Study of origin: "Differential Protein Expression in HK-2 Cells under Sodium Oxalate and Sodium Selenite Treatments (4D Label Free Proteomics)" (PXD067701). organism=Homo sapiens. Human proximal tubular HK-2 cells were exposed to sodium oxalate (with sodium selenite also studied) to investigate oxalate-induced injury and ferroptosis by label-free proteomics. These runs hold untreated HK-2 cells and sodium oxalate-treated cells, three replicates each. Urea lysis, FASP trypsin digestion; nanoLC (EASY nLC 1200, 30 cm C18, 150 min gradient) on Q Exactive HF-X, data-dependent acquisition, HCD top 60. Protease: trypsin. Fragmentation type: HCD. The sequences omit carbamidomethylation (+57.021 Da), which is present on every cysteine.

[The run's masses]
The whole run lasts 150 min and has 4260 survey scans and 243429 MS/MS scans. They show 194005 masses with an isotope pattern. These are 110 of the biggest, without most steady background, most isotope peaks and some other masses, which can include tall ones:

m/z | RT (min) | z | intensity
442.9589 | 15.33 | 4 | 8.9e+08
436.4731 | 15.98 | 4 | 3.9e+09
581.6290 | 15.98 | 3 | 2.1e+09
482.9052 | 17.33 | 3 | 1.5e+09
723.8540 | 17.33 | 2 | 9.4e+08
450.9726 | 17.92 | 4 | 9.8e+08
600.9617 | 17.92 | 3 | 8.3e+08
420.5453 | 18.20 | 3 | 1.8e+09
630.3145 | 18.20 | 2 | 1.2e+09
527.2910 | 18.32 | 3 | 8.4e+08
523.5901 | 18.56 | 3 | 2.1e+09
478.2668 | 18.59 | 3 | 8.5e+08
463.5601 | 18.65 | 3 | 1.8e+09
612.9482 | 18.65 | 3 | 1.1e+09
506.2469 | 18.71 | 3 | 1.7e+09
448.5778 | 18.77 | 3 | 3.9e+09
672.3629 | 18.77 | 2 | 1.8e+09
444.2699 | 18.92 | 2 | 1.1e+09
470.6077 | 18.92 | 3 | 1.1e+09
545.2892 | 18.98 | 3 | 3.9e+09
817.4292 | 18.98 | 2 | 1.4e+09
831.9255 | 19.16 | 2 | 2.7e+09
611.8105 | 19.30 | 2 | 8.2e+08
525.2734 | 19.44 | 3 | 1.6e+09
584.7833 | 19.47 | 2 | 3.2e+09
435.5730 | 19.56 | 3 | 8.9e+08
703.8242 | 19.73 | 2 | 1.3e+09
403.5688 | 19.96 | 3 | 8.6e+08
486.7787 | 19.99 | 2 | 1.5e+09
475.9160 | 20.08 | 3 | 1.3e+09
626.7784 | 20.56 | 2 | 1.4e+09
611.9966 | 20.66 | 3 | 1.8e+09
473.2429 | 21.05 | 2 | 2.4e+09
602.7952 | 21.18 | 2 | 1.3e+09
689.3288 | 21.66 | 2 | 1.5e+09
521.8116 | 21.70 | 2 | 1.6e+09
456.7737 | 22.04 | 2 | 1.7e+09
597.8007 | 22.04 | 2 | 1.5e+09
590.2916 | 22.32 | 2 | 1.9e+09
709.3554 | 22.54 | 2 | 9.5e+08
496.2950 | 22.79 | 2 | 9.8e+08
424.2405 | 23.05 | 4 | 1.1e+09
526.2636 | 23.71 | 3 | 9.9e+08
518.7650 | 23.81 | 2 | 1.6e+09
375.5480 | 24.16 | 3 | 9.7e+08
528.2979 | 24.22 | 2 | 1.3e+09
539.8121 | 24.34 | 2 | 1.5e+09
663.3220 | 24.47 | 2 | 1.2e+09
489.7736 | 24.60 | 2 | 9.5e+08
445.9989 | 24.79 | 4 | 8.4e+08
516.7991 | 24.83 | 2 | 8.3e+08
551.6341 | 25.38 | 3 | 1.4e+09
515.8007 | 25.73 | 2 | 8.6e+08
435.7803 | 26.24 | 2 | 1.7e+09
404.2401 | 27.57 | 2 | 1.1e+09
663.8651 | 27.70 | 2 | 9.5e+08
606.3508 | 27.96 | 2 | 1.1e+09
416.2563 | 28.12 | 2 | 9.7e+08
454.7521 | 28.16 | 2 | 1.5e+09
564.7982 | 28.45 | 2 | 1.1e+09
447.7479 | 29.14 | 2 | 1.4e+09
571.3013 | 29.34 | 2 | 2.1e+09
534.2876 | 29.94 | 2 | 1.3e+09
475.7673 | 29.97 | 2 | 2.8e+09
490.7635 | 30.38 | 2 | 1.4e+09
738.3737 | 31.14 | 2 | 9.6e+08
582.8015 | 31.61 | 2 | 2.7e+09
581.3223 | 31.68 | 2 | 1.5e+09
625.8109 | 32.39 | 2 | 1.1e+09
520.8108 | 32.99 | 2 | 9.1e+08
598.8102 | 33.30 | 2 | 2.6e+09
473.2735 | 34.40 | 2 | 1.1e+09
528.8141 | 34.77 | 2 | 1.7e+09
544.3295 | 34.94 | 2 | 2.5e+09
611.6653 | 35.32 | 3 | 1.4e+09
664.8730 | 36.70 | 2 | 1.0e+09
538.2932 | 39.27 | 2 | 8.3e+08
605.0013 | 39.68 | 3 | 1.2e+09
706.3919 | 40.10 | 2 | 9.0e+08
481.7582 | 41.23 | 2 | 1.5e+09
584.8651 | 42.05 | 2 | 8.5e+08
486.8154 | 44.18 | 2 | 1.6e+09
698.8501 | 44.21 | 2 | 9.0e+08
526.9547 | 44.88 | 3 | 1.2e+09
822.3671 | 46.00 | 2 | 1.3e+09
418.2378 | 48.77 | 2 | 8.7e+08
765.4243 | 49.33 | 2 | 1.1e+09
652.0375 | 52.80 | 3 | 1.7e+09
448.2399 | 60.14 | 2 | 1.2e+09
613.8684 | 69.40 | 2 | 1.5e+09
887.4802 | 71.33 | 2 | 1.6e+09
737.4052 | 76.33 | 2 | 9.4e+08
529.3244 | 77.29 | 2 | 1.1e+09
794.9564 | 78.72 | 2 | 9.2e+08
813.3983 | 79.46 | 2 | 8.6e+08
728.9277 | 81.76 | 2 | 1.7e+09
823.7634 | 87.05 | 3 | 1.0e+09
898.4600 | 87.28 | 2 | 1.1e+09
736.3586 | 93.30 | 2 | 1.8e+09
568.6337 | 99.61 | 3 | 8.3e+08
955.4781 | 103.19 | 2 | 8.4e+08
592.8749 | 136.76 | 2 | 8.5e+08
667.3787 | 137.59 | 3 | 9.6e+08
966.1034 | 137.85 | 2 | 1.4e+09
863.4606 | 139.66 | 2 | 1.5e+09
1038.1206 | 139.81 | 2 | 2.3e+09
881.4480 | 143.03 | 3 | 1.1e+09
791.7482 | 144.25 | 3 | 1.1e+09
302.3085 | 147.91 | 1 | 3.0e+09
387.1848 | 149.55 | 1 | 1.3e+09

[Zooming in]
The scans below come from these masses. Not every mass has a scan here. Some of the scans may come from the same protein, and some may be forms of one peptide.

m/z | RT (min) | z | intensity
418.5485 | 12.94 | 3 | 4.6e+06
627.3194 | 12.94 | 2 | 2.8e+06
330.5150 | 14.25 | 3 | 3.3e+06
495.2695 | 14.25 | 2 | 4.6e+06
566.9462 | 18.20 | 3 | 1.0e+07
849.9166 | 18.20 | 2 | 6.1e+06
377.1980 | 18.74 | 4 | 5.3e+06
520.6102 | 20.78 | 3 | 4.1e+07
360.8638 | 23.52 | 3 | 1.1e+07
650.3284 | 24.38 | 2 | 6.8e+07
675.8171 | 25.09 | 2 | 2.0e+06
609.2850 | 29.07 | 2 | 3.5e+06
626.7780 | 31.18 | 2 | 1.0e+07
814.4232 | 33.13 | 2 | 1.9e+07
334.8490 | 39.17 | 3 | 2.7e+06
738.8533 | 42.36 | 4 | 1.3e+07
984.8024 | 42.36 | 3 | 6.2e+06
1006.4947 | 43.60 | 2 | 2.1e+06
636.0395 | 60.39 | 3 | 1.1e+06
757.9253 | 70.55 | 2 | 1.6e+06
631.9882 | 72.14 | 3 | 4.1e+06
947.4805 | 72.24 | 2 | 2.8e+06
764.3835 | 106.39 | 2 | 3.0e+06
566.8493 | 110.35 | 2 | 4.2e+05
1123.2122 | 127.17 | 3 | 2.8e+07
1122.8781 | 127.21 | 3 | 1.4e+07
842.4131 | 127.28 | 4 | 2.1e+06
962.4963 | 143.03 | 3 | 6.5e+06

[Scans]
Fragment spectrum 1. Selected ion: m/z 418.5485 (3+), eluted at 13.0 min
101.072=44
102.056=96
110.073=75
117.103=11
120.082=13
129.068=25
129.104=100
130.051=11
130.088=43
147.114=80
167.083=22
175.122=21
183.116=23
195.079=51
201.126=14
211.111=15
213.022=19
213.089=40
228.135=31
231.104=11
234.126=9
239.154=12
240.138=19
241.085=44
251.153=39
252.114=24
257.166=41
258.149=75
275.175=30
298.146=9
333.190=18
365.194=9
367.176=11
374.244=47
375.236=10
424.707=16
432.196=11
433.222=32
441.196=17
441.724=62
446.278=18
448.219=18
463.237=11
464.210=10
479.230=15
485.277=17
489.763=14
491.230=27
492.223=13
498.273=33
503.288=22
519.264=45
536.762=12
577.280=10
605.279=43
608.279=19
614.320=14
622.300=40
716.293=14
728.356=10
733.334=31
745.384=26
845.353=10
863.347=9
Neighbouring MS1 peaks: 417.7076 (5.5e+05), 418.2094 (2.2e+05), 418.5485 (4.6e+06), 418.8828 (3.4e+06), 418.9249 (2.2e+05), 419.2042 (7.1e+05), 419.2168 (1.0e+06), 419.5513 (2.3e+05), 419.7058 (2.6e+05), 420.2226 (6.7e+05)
Proposed peptide: EELHNQEVQK
How sure: 99%
Protein: Non-POU domain-containing octamer-binding protein (NONO, Q15233)
Assigned peaks: 101.072 imm. Q | 102.056 a1+ | 110.073 imm. H | 129.104 y1-H2O+ | 130.088 y1-NH3+ | 147.114 y1+ | 228.135 int. VQ | 241.085 b2-H2O+ | 251.153 int. LH | 252.114 int. HN | 257.166 y2-H2O+ | 258.149 y2-NH3+ | 275.175 y2+ | 374.244 y3+ | 485.277 y4-H2O+ | 489.763 y8-NH3++ | 491.230 b4-H2O+ | 498.273 y8++ | 503.288 y4+ | 605.279 b5-H2O+ | 614.320 y5-NH3+ | 733.334 b6-H2O+

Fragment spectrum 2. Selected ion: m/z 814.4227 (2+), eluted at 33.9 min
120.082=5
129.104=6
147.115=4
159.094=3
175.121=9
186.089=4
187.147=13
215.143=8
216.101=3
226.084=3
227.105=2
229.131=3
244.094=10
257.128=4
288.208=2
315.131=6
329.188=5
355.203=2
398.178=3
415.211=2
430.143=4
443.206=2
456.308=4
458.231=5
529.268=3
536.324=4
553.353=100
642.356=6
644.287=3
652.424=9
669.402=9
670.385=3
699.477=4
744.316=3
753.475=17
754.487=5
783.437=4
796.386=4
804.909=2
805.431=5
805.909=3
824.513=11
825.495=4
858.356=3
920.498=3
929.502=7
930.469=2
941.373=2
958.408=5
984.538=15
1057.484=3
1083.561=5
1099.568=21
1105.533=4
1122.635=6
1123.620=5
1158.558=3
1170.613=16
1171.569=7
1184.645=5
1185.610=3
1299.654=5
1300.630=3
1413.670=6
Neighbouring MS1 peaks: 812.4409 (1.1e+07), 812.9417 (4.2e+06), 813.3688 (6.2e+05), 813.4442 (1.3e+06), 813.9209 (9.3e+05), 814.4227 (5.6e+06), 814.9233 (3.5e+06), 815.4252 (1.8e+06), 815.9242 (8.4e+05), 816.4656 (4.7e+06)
Proposed peptide: TLNEADCATVPPAIR
How sure: 99%
Protein: Succinate dehydrogenase [ubiquinone] flavoprotein subunit, mitochondrial (SDHA, P31040)
Assigned peaks: 175.121 y1+ | 187.147 a2+ | 215.143 b2+ | 216.101 int. NE-CO | 226.084 int. NE-H2O | 244.094 int. NE | 288.208 y2+ | 329.188 b3+ | 456.308 y4+ | 458.231 b4+ | 529.268 b5+ | 536.324 y5-NH3+ | 553.353 y5+ | 644.287 b6+ | 652.424 y6+ | 753.475 y7+ | 805.431 precursor-H2O++ | 805.909 precursor-NH3++ | 824.513 y8+ | 858.356 b8-NH3+ | 958.408 b9-H2O+ | 984.538 y9+ | 1057.484 b10-H2O+ | 1099.568 y10+ | 1170.613 y11+ | 1299.654 y12+

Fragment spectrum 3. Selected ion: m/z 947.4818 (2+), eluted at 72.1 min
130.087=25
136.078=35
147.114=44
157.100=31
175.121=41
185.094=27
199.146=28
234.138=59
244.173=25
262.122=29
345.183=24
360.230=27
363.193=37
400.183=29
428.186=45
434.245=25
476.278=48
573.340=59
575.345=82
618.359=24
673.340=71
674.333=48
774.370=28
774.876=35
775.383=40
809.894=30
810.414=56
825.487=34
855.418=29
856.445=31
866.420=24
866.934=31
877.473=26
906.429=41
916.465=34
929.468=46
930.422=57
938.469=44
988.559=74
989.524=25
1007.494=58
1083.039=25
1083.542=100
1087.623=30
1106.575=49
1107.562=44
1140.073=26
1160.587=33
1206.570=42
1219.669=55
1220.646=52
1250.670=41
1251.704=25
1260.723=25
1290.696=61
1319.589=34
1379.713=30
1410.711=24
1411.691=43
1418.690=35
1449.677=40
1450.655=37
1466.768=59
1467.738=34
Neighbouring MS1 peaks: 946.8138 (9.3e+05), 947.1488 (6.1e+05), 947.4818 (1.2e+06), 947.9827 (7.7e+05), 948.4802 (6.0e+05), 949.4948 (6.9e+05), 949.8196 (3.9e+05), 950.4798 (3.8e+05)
Proposed peptide: SPDGASEYVYHLVIESK
How sure: 99%
Protein: Receptor-type tyrosine-protein phosphatase eta (PTPRJ, Q12913)
Assigned peaks: 130.087 y1-NH3+ | 136.078 imm. Y | 147.114 y1+ | 157.100 a2+ | 185.094 b2+ | 345.183 y3-H2O+ | 363.193 y3+ | 400.183 a5+ | 428.186 b5+ | 476.278 y4+ | 575.345 y5+ | 825.487 y7+ | 855.418 y15++ | 938.469 precursor-H2O++ | 988.559 y8+ | 1087.623 y9+ | 1250.670 y10+ | 1319.589 b12+ | 1379.713 y11+ | 1418.690 b13+ | 1466.768 y12+

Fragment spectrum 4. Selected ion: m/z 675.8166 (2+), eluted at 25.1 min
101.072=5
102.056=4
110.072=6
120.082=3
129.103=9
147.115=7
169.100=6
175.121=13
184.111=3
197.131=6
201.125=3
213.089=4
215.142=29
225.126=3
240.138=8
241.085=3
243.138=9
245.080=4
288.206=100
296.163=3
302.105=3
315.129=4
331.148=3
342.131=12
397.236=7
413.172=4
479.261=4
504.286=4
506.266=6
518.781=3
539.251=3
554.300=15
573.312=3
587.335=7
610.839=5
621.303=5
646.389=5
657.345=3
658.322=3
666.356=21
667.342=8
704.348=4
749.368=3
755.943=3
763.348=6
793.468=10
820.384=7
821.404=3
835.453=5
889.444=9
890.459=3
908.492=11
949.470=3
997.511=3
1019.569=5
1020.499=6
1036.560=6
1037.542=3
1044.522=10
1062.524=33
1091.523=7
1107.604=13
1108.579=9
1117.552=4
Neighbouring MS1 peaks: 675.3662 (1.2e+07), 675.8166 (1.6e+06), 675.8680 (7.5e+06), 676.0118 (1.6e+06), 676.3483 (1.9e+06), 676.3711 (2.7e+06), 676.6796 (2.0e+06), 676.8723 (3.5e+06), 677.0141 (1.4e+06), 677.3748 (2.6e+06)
Proposed peptide: QMAMGGAMGINNR
How sure: 75%
Protein: Non-POU domain-containing octamer-binding protein (NONO, Q15233), if the peptide is right
Assigned peaks: 101.072 a1+ | 175.121 y1+ | 331.148 b3+ | 573.312 y5+ | 889.444 y9+ | 1091.523 y11+

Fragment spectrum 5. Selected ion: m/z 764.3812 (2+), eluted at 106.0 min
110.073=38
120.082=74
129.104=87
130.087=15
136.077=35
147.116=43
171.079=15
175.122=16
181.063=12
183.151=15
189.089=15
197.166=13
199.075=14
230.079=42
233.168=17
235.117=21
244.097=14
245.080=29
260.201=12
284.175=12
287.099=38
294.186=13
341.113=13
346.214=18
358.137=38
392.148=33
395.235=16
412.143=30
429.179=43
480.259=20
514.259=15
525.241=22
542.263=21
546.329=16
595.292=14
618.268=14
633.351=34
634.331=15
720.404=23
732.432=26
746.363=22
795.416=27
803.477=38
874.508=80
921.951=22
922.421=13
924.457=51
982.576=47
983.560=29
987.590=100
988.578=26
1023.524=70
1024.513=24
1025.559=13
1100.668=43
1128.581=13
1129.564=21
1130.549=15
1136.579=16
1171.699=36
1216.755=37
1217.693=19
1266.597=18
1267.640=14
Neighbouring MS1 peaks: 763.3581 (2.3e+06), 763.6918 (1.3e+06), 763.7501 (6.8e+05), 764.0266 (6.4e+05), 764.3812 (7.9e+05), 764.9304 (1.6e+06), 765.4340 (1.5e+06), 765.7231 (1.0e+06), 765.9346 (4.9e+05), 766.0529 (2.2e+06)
Proposed peptide: EDFIVESLDASFR
How sure: 99%
Protein: Translocon-associated protein subunit alpha (SSR1, P43307)
Assigned peaks: 120.082 imm. F | 175.122 y1+ | 245.080 b2+ | 392.148 b3+ | 480.259 y4+ | 595.292 y5+ | 795.416 y7+ | 924.457 y8+ | 1023.524 y9+ | 1136.579 y10+

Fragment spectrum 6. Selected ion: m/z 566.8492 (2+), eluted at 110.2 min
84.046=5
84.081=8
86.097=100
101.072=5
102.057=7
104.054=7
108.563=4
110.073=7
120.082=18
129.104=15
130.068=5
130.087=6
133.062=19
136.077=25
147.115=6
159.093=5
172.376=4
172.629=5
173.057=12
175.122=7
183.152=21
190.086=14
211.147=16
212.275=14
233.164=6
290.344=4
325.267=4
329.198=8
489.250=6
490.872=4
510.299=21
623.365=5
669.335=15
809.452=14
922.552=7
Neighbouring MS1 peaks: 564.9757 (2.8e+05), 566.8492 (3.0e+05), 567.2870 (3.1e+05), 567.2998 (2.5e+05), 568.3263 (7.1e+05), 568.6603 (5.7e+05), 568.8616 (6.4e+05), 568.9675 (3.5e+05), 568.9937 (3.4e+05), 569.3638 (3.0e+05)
Proposed peptide: IPLWIYSLK
How sure: 95%
Protein: Volume-regulated anion channel subunit LRRC8A (LRRC8A, Q8IWT6)
Assigned peaks: 84.081 imm. K-NH3 | 86.097 imm. L/I | 129.104 y1-H2O+ | 130.087 y1-NH3+ | 136.077 imm. Y | 147.115 y1+ | 159.093 imm. W | 183.152 a2+ | 211.147 b2+ | 510.299 b4+ | 623.365 y5+ | 809.452 y6+ | 922.552 y7+

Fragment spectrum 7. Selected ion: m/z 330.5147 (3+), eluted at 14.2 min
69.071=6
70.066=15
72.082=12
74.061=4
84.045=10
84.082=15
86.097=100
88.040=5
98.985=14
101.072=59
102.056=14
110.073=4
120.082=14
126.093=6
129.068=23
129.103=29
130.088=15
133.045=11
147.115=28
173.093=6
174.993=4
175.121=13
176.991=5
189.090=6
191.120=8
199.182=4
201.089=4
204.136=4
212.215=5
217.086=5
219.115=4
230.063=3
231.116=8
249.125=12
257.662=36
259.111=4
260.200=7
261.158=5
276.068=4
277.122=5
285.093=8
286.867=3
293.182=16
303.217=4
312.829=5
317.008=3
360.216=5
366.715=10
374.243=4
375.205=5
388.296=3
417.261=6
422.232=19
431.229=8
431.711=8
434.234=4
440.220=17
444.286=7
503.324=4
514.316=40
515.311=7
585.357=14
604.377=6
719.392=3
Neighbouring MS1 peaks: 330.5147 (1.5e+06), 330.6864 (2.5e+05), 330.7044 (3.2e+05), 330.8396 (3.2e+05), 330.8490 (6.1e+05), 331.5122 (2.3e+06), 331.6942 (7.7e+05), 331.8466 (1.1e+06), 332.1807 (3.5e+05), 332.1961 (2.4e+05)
Proposed peptide: GAEFAPNKR
How sure: 99%
Protein: Non-POU domain-containing octamer-binding protein (NONO, Q15233)
Assigned peaks: 70.066 imm. P | 84.045 imm. E-H2O | 84.082 imm. K-NH3 | 101.072 a2+ | 102.056 imm. E | 120.082 imm. F | 129.068 b2+ | 175.121 y1+ | 257.662 y4++ | 293.182 y5++ | 303.217 y2+ | 366.715 y6++ | 417.261 y3+ | 422.232 y7-H2O++ | 514.316 y4+ | 585.357 y5+

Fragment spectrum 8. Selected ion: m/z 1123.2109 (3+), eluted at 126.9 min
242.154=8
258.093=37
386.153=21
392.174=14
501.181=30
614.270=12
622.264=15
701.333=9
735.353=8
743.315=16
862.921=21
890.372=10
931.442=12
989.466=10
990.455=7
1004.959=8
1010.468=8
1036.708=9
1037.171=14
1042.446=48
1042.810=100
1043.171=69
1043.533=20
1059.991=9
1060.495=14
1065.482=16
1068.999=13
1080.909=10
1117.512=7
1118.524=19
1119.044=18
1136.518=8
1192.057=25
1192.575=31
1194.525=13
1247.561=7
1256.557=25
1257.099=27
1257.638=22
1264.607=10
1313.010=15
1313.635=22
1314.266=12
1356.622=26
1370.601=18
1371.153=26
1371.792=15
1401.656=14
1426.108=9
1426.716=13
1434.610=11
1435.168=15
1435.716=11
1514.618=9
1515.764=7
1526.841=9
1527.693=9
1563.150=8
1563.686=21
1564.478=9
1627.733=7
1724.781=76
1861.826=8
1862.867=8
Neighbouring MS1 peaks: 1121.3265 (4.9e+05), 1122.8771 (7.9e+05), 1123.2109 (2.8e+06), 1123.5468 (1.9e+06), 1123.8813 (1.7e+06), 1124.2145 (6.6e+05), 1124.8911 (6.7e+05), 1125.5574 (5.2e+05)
Proposed peptide: AGLPCQDLEFVQ[Deamidated]FHPTGIYGAGCLITEGCR
How sure: 85%
Protein: Succinate dehydrogenase [ubiquinone] flavoprotein subunit, mitochondrial (SDHA, P31040)
Assigned peaks: 242.154 b3+ | 386.153 int. PCQ | 392.174 y3+ | 501.181 int. PCQD | 614.270 int. PCQDL | 622.264 y5+ | 735.353 y6+ | 862.921 y16++ | 931.442 y17++ | 990.455 y8-H2O+ | 1004.959 y18++ | 1042.810 y27+++ | 1060.495 y19-H2O++ | 1065.482 y9+ | 1117.512 precursor-NH3+++ | 1118.524 y10-H2O+ | 1119.044 y20++ | 1136.518 y10+ | 1192.575 y21++ | 1257.099 y22++ | 1313.635 y23++ | 1356.622 y12+ | 1371.153 y24++ | 1435.168 y25++ | 1563.686 y27++ | 1627.733 y15+ | 1724.781 y16+

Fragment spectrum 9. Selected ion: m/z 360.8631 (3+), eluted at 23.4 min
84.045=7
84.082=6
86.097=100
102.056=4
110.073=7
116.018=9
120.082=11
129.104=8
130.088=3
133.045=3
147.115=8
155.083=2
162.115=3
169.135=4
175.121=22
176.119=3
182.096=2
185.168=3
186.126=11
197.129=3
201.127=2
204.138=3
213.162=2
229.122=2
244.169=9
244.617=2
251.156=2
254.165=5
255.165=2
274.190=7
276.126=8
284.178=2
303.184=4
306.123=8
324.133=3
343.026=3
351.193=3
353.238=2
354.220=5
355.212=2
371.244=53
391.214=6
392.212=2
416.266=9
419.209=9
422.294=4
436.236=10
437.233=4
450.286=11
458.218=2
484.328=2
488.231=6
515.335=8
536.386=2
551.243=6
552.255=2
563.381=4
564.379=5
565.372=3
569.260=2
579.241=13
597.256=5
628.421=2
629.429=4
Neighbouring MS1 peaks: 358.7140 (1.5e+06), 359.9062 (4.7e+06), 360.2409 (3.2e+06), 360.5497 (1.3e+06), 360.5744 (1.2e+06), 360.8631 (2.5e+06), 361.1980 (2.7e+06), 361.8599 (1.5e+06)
Proposed peptide: EGHLCLPVR
How sure: 98%
Protein: NAD kinase 2, mitochondrial (NADK2, Q4G0N4)
Assigned peaks: 84.045 imm. E-H2O | 86.097 imm. L/I | 102.056 a1+ | 110.073 imm. H | 133.045 imm. C(cam) | 169.135 int. PV-CO | 175.121 y1+ | 186.126 y3++ | 197.129 int. PV | 274.190 y2+ | 306.123 b3-H2O+ | 324.133 b3+ | 354.220 y3-NH3+ | 371.244 y3+ | 419.209 b4-H2O+ | 484.328 y4+ | 569.260 a5+ | 579.241 b5-H2O+ | 597.256 b5+

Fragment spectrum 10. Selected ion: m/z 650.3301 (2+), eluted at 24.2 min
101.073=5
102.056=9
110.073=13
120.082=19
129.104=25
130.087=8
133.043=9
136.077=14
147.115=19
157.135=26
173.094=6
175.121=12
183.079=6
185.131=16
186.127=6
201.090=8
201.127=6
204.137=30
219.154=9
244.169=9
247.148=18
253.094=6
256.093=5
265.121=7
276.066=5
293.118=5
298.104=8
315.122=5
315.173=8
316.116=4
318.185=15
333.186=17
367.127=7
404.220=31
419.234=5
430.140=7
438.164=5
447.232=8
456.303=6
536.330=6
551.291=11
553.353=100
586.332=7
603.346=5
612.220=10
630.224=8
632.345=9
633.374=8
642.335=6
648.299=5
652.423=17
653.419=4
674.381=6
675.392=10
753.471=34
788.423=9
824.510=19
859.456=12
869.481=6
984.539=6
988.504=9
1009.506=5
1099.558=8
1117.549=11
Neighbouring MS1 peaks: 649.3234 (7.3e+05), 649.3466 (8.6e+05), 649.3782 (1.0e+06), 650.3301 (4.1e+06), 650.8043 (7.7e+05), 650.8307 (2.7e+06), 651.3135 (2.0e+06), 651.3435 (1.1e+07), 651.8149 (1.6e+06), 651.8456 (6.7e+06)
Against scan 2, this peptide measures about 328.19 Da lighter. The peaks in common include scan 2's y1+, y4+, y5+, y6+, y7+, y8+ and y9+.
Proposed peptide: EADCATVPPAIR
How sure: 99%
Protein: Succinate dehydrogenase [ubiquinone] flavoprotein subunit, mitochondrial (SDHA, P31040)
Assigned peaks: 102.056 a1+ | 133.043 imm. C(cam) | 173.094 a2+ | 175.121 y1+ | 183.079 b2-H2O+ | 201.090 b2+ | 298.104 b3-H2O+ | 316.116 b3+ | 456.303 y4+ | 536.330 y5-NH3+ | 553.353 y5+ | 630.224 b6-H2O+ | 652.423 y6+ | 753.471 y7+ | 824.510 y8+ | 984.539 y9+

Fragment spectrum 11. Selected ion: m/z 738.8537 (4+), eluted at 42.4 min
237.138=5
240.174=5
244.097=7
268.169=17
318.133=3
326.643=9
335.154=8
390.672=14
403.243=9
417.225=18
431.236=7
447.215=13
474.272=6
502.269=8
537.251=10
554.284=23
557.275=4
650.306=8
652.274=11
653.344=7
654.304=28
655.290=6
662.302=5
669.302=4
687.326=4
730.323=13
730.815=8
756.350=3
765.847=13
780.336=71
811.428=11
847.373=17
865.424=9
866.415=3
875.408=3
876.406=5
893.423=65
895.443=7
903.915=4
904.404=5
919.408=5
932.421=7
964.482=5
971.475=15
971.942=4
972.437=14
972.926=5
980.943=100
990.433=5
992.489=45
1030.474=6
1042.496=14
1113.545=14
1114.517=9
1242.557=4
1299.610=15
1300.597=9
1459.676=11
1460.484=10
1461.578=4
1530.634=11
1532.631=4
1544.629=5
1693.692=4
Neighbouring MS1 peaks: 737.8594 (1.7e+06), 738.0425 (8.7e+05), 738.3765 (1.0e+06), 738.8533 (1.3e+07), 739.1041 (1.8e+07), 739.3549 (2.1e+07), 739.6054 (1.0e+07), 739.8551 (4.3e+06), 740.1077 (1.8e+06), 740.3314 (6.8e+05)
Proposed peptide: HVN[Deamidated]GQDQIVPGLYACGEAACASVHGANR
How sure: 95%
Protein: Succinate dehydrogenase [ubiquinone] flavoprotein subunit, mitochondrial (SDHA, P31040)
Assigned peaks: 237.138 b2+ | 244.097 int. QD | 268.169 int. PGL | 318.133 b6-NH3++ | 326.643 b6++ | 390.672 b7++ | 417.225 y4+ | 431.236 int. PGLY | 447.215 b8++ | 502.269 int. PGLYA | 537.251 b5+ | 554.284 y5+ | 557.275 y11++ | 650.306 y13++ | 652.274 b6+ | 653.344 y6+ | 654.304 y19+++ | 662.302 int. PGLYAC | 687.326 y20+++ | 730.323 y14++ | 765.847 y15++ | 780.336 b7+ | 811.428 y8+ | 847.373 y16++ | 865.424 a8+ | 875.408 b8-H2O+ | 876.406 b8-NH3+ | 893.423 b8+ | 903.915 y17++ | 932.421 y18++ | 971.475 y9+ | 971.942 y19-H2O++ | 972.437 y19-NH3++ | 980.943 y19++ | 992.489 b9+ | 1030.474 y20++ | 1042.496 y10+ | 1113.545 y11+ | 1242.557 y12+ | 1299.610 y13+

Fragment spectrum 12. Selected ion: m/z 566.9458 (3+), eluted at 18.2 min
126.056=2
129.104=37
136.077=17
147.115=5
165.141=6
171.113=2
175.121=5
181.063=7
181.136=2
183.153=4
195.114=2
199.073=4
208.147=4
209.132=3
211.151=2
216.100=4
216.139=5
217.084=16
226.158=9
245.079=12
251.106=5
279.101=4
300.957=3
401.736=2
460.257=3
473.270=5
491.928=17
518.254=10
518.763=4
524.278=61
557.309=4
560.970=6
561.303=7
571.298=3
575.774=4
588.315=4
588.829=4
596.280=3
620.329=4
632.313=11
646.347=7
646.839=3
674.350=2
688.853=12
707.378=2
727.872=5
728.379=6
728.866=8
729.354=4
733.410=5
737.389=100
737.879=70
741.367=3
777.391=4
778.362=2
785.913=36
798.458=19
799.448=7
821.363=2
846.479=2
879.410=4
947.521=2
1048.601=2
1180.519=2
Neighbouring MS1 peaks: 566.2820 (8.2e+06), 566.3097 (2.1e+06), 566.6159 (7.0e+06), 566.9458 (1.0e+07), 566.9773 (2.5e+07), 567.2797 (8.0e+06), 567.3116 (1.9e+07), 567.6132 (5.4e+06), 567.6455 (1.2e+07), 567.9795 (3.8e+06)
Proposed peptide: DEYDYSKPIQGQQK
How sure: 90%
Protein: Succinate dehydrogenase [ubiquinone] flavoprotein subunit, mitochondrial (SDHA, P31040)
Assigned peaks: 129.104 y1-H2O+ | 136.077 imm. Y | 147.115 y1+ | 217.084 a2+ | 245.079 b2+ | 460.257 y4+ | 571.298 y5-NH3+ | 588.315 y5+ | 588.829 y10++ | 646.347 y11++ | 727.872 y12++ | 728.379 y12++ isotope | 798.458 y7+

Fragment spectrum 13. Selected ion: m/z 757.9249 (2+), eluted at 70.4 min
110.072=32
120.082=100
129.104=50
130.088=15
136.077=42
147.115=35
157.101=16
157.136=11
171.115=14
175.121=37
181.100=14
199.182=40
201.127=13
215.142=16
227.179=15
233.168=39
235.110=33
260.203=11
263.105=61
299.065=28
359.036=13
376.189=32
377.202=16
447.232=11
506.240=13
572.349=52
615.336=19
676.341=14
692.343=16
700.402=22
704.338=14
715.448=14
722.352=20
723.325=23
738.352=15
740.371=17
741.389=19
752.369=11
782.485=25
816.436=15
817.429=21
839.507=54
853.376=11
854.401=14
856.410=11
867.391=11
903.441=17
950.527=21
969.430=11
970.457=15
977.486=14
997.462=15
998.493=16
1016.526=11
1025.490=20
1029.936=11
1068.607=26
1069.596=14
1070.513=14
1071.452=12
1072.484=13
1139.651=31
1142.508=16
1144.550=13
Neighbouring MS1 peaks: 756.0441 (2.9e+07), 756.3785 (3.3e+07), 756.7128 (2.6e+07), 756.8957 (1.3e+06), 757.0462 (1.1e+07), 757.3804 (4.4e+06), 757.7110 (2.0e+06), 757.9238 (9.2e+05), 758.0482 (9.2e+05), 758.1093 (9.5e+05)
Proposed peptide: DFIATQGPLPNTLK
How sure: 99%
Protein: Receptor-type tyrosine-protein phosphatase eta (PTPRJ, Q12913)
Assigned peaks: 120.082 imm. F | 129.104 y1-H2O+ | 130.088 y1-NH3+ | 147.115 y1+ | 235.110 a2+ | 260.203 y2+ | 263.105 b2+ | 376.189 b3+ | 447.232 b4+ | 572.349 y5+ | 676.341 b6+ | 700.402 y13++ | 782.485 y7+ | 839.507 y8+ | 950.527 y9-NH3+ | 1068.607 y10+ | 1139.651 y11+

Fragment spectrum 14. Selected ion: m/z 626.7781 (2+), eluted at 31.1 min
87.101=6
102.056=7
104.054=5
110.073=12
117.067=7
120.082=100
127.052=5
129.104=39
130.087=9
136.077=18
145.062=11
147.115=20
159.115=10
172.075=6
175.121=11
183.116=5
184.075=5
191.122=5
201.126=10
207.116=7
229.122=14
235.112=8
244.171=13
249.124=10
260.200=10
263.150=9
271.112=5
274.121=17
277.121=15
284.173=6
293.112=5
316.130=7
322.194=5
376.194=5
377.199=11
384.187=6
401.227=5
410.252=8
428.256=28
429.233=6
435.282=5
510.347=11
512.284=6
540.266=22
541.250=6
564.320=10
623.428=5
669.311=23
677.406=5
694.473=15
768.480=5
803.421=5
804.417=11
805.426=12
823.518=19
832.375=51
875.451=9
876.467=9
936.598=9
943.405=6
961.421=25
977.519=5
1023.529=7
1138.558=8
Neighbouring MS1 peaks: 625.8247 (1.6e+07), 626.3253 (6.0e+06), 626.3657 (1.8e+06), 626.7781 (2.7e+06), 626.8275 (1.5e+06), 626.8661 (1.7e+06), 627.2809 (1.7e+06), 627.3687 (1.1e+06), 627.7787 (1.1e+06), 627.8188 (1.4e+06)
Proposed peptide: GSFEYEYAMR
How sure: 99%
Protein: Non-POU domain-containing octamer-binding protein (NONO, Q15233)
Assigned peaks: 102.056 imm. E | 104.054 imm. M | 117.067 a2+ | 120.082 imm. F | 127.052 b2-H2O+ | 136.077 imm. Y | 145.062 b2+ | 175.121 y1+ | 207.116 int. SF-CO | 235.112 int. SF | 249.124 int. FE-CO | 274.121 b3-H2O+ | 277.121 int. FE | 377.199 y3+ | 540.266 y4+ | 669.311 y5+ | 832.375 y6+ | 943.405 y7-H2O+ | 961.421 y7+

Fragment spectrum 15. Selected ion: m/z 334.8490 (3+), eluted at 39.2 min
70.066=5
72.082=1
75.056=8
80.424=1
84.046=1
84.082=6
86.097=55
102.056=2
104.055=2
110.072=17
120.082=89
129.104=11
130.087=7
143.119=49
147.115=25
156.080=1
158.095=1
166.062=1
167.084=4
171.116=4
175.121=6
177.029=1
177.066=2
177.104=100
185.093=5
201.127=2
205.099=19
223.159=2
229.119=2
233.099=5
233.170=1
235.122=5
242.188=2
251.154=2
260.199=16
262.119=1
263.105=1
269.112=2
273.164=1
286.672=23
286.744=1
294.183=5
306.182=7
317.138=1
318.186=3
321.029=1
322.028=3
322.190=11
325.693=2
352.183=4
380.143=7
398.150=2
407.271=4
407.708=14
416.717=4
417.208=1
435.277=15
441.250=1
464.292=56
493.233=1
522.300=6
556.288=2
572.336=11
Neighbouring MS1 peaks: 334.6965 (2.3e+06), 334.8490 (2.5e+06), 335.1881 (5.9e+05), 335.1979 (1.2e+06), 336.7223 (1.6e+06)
Proposed peptide: GIEMHLFR
How sure: 99%
Protein: Beta-2-syntrophin (SNTB2, Q13425)
Assigned peaks: 84.046 imm. E-H2O | 86.097 imm. L/I | 102.056 imm. E | 104.055 imm. M | 110.072 imm. H | 120.082 imm. F | 143.119 a2+ | 158.095 y1-NH3+ | 171.116 b2+ | 175.121 y1+ | 223.159 int. HL-CO | 251.154 int. HL | 269.112 int. MH | 286.672 y4++ | 322.190 y2+ | 407.708 y6-H2O++ | 416.717 y6++ | 435.277 y3+ | 572.336 y4+

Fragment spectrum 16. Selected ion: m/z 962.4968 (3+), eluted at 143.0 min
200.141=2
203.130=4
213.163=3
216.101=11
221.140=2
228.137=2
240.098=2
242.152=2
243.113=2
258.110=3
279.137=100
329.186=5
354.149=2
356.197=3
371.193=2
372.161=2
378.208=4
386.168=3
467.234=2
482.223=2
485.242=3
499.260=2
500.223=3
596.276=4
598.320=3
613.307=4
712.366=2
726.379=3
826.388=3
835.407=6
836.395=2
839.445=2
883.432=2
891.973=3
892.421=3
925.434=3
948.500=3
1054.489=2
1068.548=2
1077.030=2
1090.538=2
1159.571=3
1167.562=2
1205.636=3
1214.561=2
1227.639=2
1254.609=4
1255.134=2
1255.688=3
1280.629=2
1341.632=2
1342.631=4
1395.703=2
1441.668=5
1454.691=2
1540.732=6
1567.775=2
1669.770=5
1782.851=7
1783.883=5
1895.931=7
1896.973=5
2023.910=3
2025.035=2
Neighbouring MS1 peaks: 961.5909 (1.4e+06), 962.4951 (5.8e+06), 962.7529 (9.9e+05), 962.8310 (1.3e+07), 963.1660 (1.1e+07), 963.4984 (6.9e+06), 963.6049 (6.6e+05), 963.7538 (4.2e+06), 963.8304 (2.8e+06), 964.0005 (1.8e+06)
Proposed peptide: TNLSTVSDCVHQVVELLQEQNIVPY
How sure: 99%
Protein: Bifunctional 3'-phosphoadenosine 5'-phosphosulfate synthase 2 (PAPSS2, O95340)
Assigned peaks: 200.141 int. NL-CO | 213.163 int. IV | 216.101 b2+ | 228.137 int. NL | 240.098 int. QE-H2O | 242.152 int. LQ | 258.110 int. QE | 279.137 y2+ | 329.186 b3+ | 356.197 int. QNI | 371.193 int. LQE | 378.208 y3+ | 386.168 int. QEQ | 499.260 b5-H2O+ | 598.320 b6-H2O+ | 826.388 b15-H2O++ | 835.407 b15++ | 883.432 b16-NH3++ | 948.500 b17++ | 1077.030 b19++ | 1214.561 b11+ | 1254.609 b22++ | 1342.631 b12+ | 1441.668 b13+ | 1540.732 b14+ | 1669.770 b15+ | 1782.851 b16+ | 1895.931 b17+

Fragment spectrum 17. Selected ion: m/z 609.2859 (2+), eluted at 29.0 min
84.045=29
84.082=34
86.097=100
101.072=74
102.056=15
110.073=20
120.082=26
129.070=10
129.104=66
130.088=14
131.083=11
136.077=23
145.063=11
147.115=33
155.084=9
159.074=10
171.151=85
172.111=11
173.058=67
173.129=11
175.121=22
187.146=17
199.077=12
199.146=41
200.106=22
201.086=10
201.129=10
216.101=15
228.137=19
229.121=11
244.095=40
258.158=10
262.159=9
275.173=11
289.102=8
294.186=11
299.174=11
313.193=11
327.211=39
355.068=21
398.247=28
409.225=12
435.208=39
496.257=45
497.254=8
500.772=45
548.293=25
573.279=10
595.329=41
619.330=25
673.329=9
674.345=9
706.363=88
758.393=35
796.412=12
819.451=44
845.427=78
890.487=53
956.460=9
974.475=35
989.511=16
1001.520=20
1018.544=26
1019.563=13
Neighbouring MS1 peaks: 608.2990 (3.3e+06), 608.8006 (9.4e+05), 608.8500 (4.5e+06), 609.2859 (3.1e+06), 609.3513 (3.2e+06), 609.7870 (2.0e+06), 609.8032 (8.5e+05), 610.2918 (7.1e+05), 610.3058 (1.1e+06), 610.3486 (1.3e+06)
Proposed peptide: DGAESYVSFSR
How sure: 99%
Protein: Receptor-type tyrosine-protein phosphatase eta (PTPRJ, Q12913)
Assigned peaks: 84.045 imm. E-H2O | 102.056 imm. E | 120.082 imm. F | 136.077 imm. Y | 145.063 a2+ | 173.058 b2+ | 175.121 y1+ | 216.101 a3+ | 244.095 b3+ | 409.225 y3+ | 496.257 y4+ | 595.329 y5+ | 758.393 y6+ | 845.427 y7+ | 956.460 y8-H2O+ | 974.475 y8+

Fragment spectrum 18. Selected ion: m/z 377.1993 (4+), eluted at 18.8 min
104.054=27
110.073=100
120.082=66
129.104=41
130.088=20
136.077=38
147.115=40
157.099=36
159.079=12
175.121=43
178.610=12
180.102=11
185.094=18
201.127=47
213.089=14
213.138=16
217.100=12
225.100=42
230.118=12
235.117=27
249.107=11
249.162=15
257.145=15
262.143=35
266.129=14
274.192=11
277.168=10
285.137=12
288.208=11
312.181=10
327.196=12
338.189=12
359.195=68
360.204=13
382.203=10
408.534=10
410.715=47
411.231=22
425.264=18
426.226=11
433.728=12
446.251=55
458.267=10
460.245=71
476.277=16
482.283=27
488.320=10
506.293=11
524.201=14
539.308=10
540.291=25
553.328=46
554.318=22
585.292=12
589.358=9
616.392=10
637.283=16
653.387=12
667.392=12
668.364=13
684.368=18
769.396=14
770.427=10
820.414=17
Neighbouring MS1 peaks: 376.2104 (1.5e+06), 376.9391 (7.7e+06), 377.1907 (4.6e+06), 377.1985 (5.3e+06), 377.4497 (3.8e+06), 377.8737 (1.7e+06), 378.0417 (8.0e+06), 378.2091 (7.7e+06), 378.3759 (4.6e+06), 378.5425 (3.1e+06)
Proposed peptide: SHLGRPDGVPMPDK
How sure: 99%
Protein: Phosphoglycerate kinase 1 (PGK1, P00558) (or a close relative)
Assigned peaks: 104.054 imm. M | 110.073 imm. H | 129.104 y1-H2O+ | 130.088 y1-NH3+ | 147.115 y1+ | 180.102 y3++ | 225.100 b2+ | 262.143 y2+ | 338.189 b3+ | 359.195 y3+ | 382.203 b7++ | 410.715 b8++ | 460.245 b9++ | 668.364 y6-H2O+ | 820.414 b8+

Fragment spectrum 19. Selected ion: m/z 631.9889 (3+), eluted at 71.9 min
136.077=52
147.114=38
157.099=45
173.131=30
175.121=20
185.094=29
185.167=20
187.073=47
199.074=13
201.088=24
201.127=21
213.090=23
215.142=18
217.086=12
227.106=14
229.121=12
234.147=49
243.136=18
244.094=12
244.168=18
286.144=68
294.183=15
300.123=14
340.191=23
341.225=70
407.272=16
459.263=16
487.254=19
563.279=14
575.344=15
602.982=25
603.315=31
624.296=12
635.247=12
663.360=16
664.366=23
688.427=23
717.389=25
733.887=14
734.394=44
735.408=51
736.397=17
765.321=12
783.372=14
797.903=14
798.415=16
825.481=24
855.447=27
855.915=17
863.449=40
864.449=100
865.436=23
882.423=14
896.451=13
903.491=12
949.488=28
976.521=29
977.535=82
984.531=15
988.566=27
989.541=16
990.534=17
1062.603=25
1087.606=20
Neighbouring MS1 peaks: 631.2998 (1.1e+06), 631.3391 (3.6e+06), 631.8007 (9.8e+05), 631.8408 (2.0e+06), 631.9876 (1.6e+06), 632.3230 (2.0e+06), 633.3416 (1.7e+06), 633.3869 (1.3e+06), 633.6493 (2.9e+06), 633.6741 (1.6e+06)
Same neutral mass as scan 3, at another charge and at about the same time. The peaks in common include that scan's b2+, y1+, y5+, y7+, y8+ and y9+.
Proposed peptide: SPDGASEYVYHLVIESK
How sure: 99%
Protein: Receptor-type tyrosine-protein phosphatase eta (PTPRJ, Q12913)
Assigned peaks: 136.077 imm. Y | 147.114 y1+ | 157.099 a2+ | 185.094 b2+ | 234.147 y2+ | 244.094 int. DGA | 300.123 b3+ | 575.344 y5+ | 688.427 y6+ | 733.887 y12++ | 797.903 y14++ | 825.481 y7+ | 988.566 y8+ | 1087.606 y9+

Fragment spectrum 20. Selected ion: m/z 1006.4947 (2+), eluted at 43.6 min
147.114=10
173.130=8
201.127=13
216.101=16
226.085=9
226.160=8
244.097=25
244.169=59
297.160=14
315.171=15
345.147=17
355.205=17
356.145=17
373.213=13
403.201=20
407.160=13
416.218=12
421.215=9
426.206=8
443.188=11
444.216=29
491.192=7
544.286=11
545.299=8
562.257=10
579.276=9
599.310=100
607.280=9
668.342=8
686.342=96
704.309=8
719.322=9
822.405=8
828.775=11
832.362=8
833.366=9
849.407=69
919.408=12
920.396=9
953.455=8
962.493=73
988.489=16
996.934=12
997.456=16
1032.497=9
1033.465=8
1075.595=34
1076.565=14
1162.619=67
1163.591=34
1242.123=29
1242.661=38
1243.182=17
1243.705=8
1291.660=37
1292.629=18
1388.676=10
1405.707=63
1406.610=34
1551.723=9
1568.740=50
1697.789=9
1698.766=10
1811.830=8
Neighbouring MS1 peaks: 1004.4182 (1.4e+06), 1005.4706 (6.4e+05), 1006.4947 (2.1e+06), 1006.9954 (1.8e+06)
Proposed peptide: VTNEYNESLLYSPEEPK
How sure: 99%
Protein: NAD kinase 2, mitochondrial (NADK2, Q4G0N4)
Assigned peaks: 147.114 y1+ | 173.130 a2+ | 201.127 b2+ | 216.101 int. TN | 226.085 int. NE-H2O | 226.160 y2-H2O+ | 244.097 int. NE | 244.169 y2+ | 297.160 b3-H2O+ | 315.171 b3+ | 345.147 int. TNE | 355.205 y3-H2O+ | 373.213 y3+ | 407.160 int. NEY | 416.218 a4+ | 426.206 b4-H2O+ | 444.216 b4+ | 599.310 y5+ | 607.280 b5+ | 668.342 y6-H2O+ | 686.342 y6+ | 704.309 b6-NH3+ | 832.362 b7-H2O+ | 849.407 y7+ | 919.408 b8-H2O+ | 962.493 y8+ | 1033.465 b9-NH3+ | 1075.595 y9+ | 1162.619 y10+ | 1163.591 b10+ | 1291.660 y11+ | 1388.676 y12-NH3+ | 1405.707 y12+ | 1551.723 y13-NH3+ | 1568.740 y13+ | 1697.789 y14+ | 1811.830 y15+

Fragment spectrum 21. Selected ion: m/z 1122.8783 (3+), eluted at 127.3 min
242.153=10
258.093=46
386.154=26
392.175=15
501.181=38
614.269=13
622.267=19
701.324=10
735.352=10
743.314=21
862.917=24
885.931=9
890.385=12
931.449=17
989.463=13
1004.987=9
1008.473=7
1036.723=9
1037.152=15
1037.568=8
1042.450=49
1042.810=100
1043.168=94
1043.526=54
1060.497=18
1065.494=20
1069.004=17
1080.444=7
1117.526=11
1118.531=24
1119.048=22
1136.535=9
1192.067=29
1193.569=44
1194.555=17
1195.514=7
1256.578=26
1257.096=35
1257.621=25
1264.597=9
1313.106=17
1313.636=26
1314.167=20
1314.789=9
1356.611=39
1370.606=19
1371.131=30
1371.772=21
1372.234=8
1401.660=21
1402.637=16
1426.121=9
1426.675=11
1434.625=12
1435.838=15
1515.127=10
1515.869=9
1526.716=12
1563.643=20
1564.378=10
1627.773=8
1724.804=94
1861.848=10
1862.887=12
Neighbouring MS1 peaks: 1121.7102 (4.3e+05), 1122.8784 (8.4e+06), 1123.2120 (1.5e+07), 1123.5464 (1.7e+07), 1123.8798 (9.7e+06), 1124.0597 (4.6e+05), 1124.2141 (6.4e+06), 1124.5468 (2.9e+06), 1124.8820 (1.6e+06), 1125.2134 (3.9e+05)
Compared with scan 8, this peptide measures about 1.00 Da lighter. Shared peaks include that scan's y5+, y6+, y9+, y10+, y12+, y16+, y16++ and y17++. Shifted by that mass, divided by the ion's charge: that scan's y20++ to 1118.531, y21++ to 1192.067, y22++ to 1256.578.
Proposed peptide: AGLPCQDLEFVQFHPTGIYGAGCLITEGCR
How sure: 99%
Protein: Succinate dehydrogenase [ubiquinone] flavoprotein subunit, mitochondrial (SDHA, P31040)
Assigned peaks: 242.153 b3+ | 386.154 int. PCQ | 392.175 y3+ | 501.181 int. PCQD | 614.269 int. PCQDL | 622.267 y5+ | 735.352 y6+ | 743.314 int. PCQDLE | 862.917 y16++ | 931.449 y17++ | 1004.987 y18++ | 1008.473 y8+ | 1060.497 y19-NH3++ | 1065.494 y9+ | 1069.004 y19++ | 1118.531 y20++ | 1136.535 y10+ | 1192.067 y21++ | 1193.569 y11+ | 1256.578 y22++ | 1356.611 y12+ | 1526.716 y14+ | 1627.773 y15+ | 1724.804 y16+ | 1861.848 y17+

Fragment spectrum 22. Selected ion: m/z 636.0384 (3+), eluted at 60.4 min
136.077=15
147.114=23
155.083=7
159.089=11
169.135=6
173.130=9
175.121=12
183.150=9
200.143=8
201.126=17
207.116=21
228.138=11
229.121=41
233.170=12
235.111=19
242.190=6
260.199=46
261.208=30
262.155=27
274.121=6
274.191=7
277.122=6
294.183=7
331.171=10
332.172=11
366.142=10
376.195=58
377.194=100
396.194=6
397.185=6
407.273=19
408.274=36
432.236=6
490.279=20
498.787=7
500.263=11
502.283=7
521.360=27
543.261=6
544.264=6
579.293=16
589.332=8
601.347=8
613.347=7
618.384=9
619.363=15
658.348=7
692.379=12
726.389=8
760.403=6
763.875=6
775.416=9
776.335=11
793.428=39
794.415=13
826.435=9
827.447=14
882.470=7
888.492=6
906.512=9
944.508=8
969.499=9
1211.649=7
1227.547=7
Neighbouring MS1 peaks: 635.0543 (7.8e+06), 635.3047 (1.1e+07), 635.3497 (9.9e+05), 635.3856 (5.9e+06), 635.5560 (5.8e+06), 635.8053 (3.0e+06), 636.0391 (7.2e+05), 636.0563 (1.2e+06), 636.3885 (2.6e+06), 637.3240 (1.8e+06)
Proposed peptide: KPVSVAISLEGVHVIDSR
How sure: 90%
Protein: FERM domain-containing protein 8 (FRMD8, Q9BZ67)
Assigned peaks: 175.121 y1+ | 262.155 y2+ | 589.332 y5+ | 726.389 y6+ | 882.470 y8+ | 1211.649 y11+

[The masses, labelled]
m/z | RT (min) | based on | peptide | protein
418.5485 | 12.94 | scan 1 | EELHNQEVQK | NONO
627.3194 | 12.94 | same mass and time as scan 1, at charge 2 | EELHNQEVQK | NONO
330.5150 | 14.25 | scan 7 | GAEFAPNKR | NONO
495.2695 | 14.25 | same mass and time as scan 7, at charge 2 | GAEFAPNKR | NONO
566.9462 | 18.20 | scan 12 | DEYDYSKPIQGQQK | SDHA
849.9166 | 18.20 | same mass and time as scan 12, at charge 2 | DEYDYSKPIQGQQK | SDHA
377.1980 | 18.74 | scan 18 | SHLGRPDGVPMPDK | PGK1 (or a close relative)
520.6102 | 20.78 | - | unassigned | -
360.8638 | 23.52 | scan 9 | EGHLCLPVR | NADK2
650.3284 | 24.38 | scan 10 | EADCATVPPAIR | SDHA
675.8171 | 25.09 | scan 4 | QMAMGGAMGINNR (uncertain) | NONO, if the peptide is right
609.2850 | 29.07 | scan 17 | DGAESYVSFSR | PTPRJ
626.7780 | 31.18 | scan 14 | GSFEYEYAMR | NONO
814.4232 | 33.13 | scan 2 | TLNEADCATVPPAIR | SDHA
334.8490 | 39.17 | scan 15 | GIEMHLFR | SNTB2
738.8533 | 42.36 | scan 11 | HVN[Deamidated]GQDQIVPGLYACGEAACASVHGANR | SDHA
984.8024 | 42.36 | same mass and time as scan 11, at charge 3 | HVN[Deamidated]GQDQIVPGLYACGEAACASVHGANR | SDHA
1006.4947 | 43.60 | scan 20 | VTNEYNESLLYSPEEPK | NADK2
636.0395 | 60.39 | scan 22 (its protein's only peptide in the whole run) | KPVSVAISLEGVHVIDSR | FRMD8 (rests on one peptide)
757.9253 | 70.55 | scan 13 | DFIATQGPLPNTLK | PTPRJ
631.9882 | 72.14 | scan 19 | SPDGASEYVYHLVIESK | PTPRJ
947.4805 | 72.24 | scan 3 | SPDGASEYVYHLVIESK | PTPRJ
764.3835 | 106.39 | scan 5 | EDFIVESLDASFR | SSR1
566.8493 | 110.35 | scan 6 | IPLWIYSLK | LRRC8A
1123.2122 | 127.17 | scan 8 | AGLPCQDLEFVQ[Deamidated]FHPTGIYGAGCLITEGCR | SDHA
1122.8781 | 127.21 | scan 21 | AGLPCQDLEFVQFHPTGIYGAGCLITEGCR | SDHA
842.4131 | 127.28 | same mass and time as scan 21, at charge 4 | AGLPCQDLEFVQFHPTGIYGAGCLITEGCR | SDHA
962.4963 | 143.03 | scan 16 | TNLSTVSDCVHQVVELLQEQNIVPY | PAPSS2

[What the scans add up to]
- Scans 1, 7 and 14: 3 peptides of Non-POU domain-containing octamer-binding protein (NONO, Q15233). These scans cover residues 261-270, 327-336 and 460-468 of its 471 residues. Scan 4 may belong here too.
- Scans 2, 8, 10, 11, 12 and 21: 5 peptides of Succinate dehydrogenase [ubiquinone] flavoprotein subunit, mitochondrial (SDHA, P31040). These scans cover residues 283-312, 424-451, 602-615 and 648-662 of its 664 residues.
- Scans 3, 13, 17 and 19: 3 peptides of Receptor-type tyrosine-protein phosphatase eta (PTPRJ, Q12913). These scans cover residues 562-578, 949-959 and 1108-1121 of its 1337 residues.
- Scans 9 and 20: 2 peptides of NAD kinase 2, mitochondrial (NADK2, Q4G0N4). These scans cover residues 189-197 and 356-372 of its 442 residues.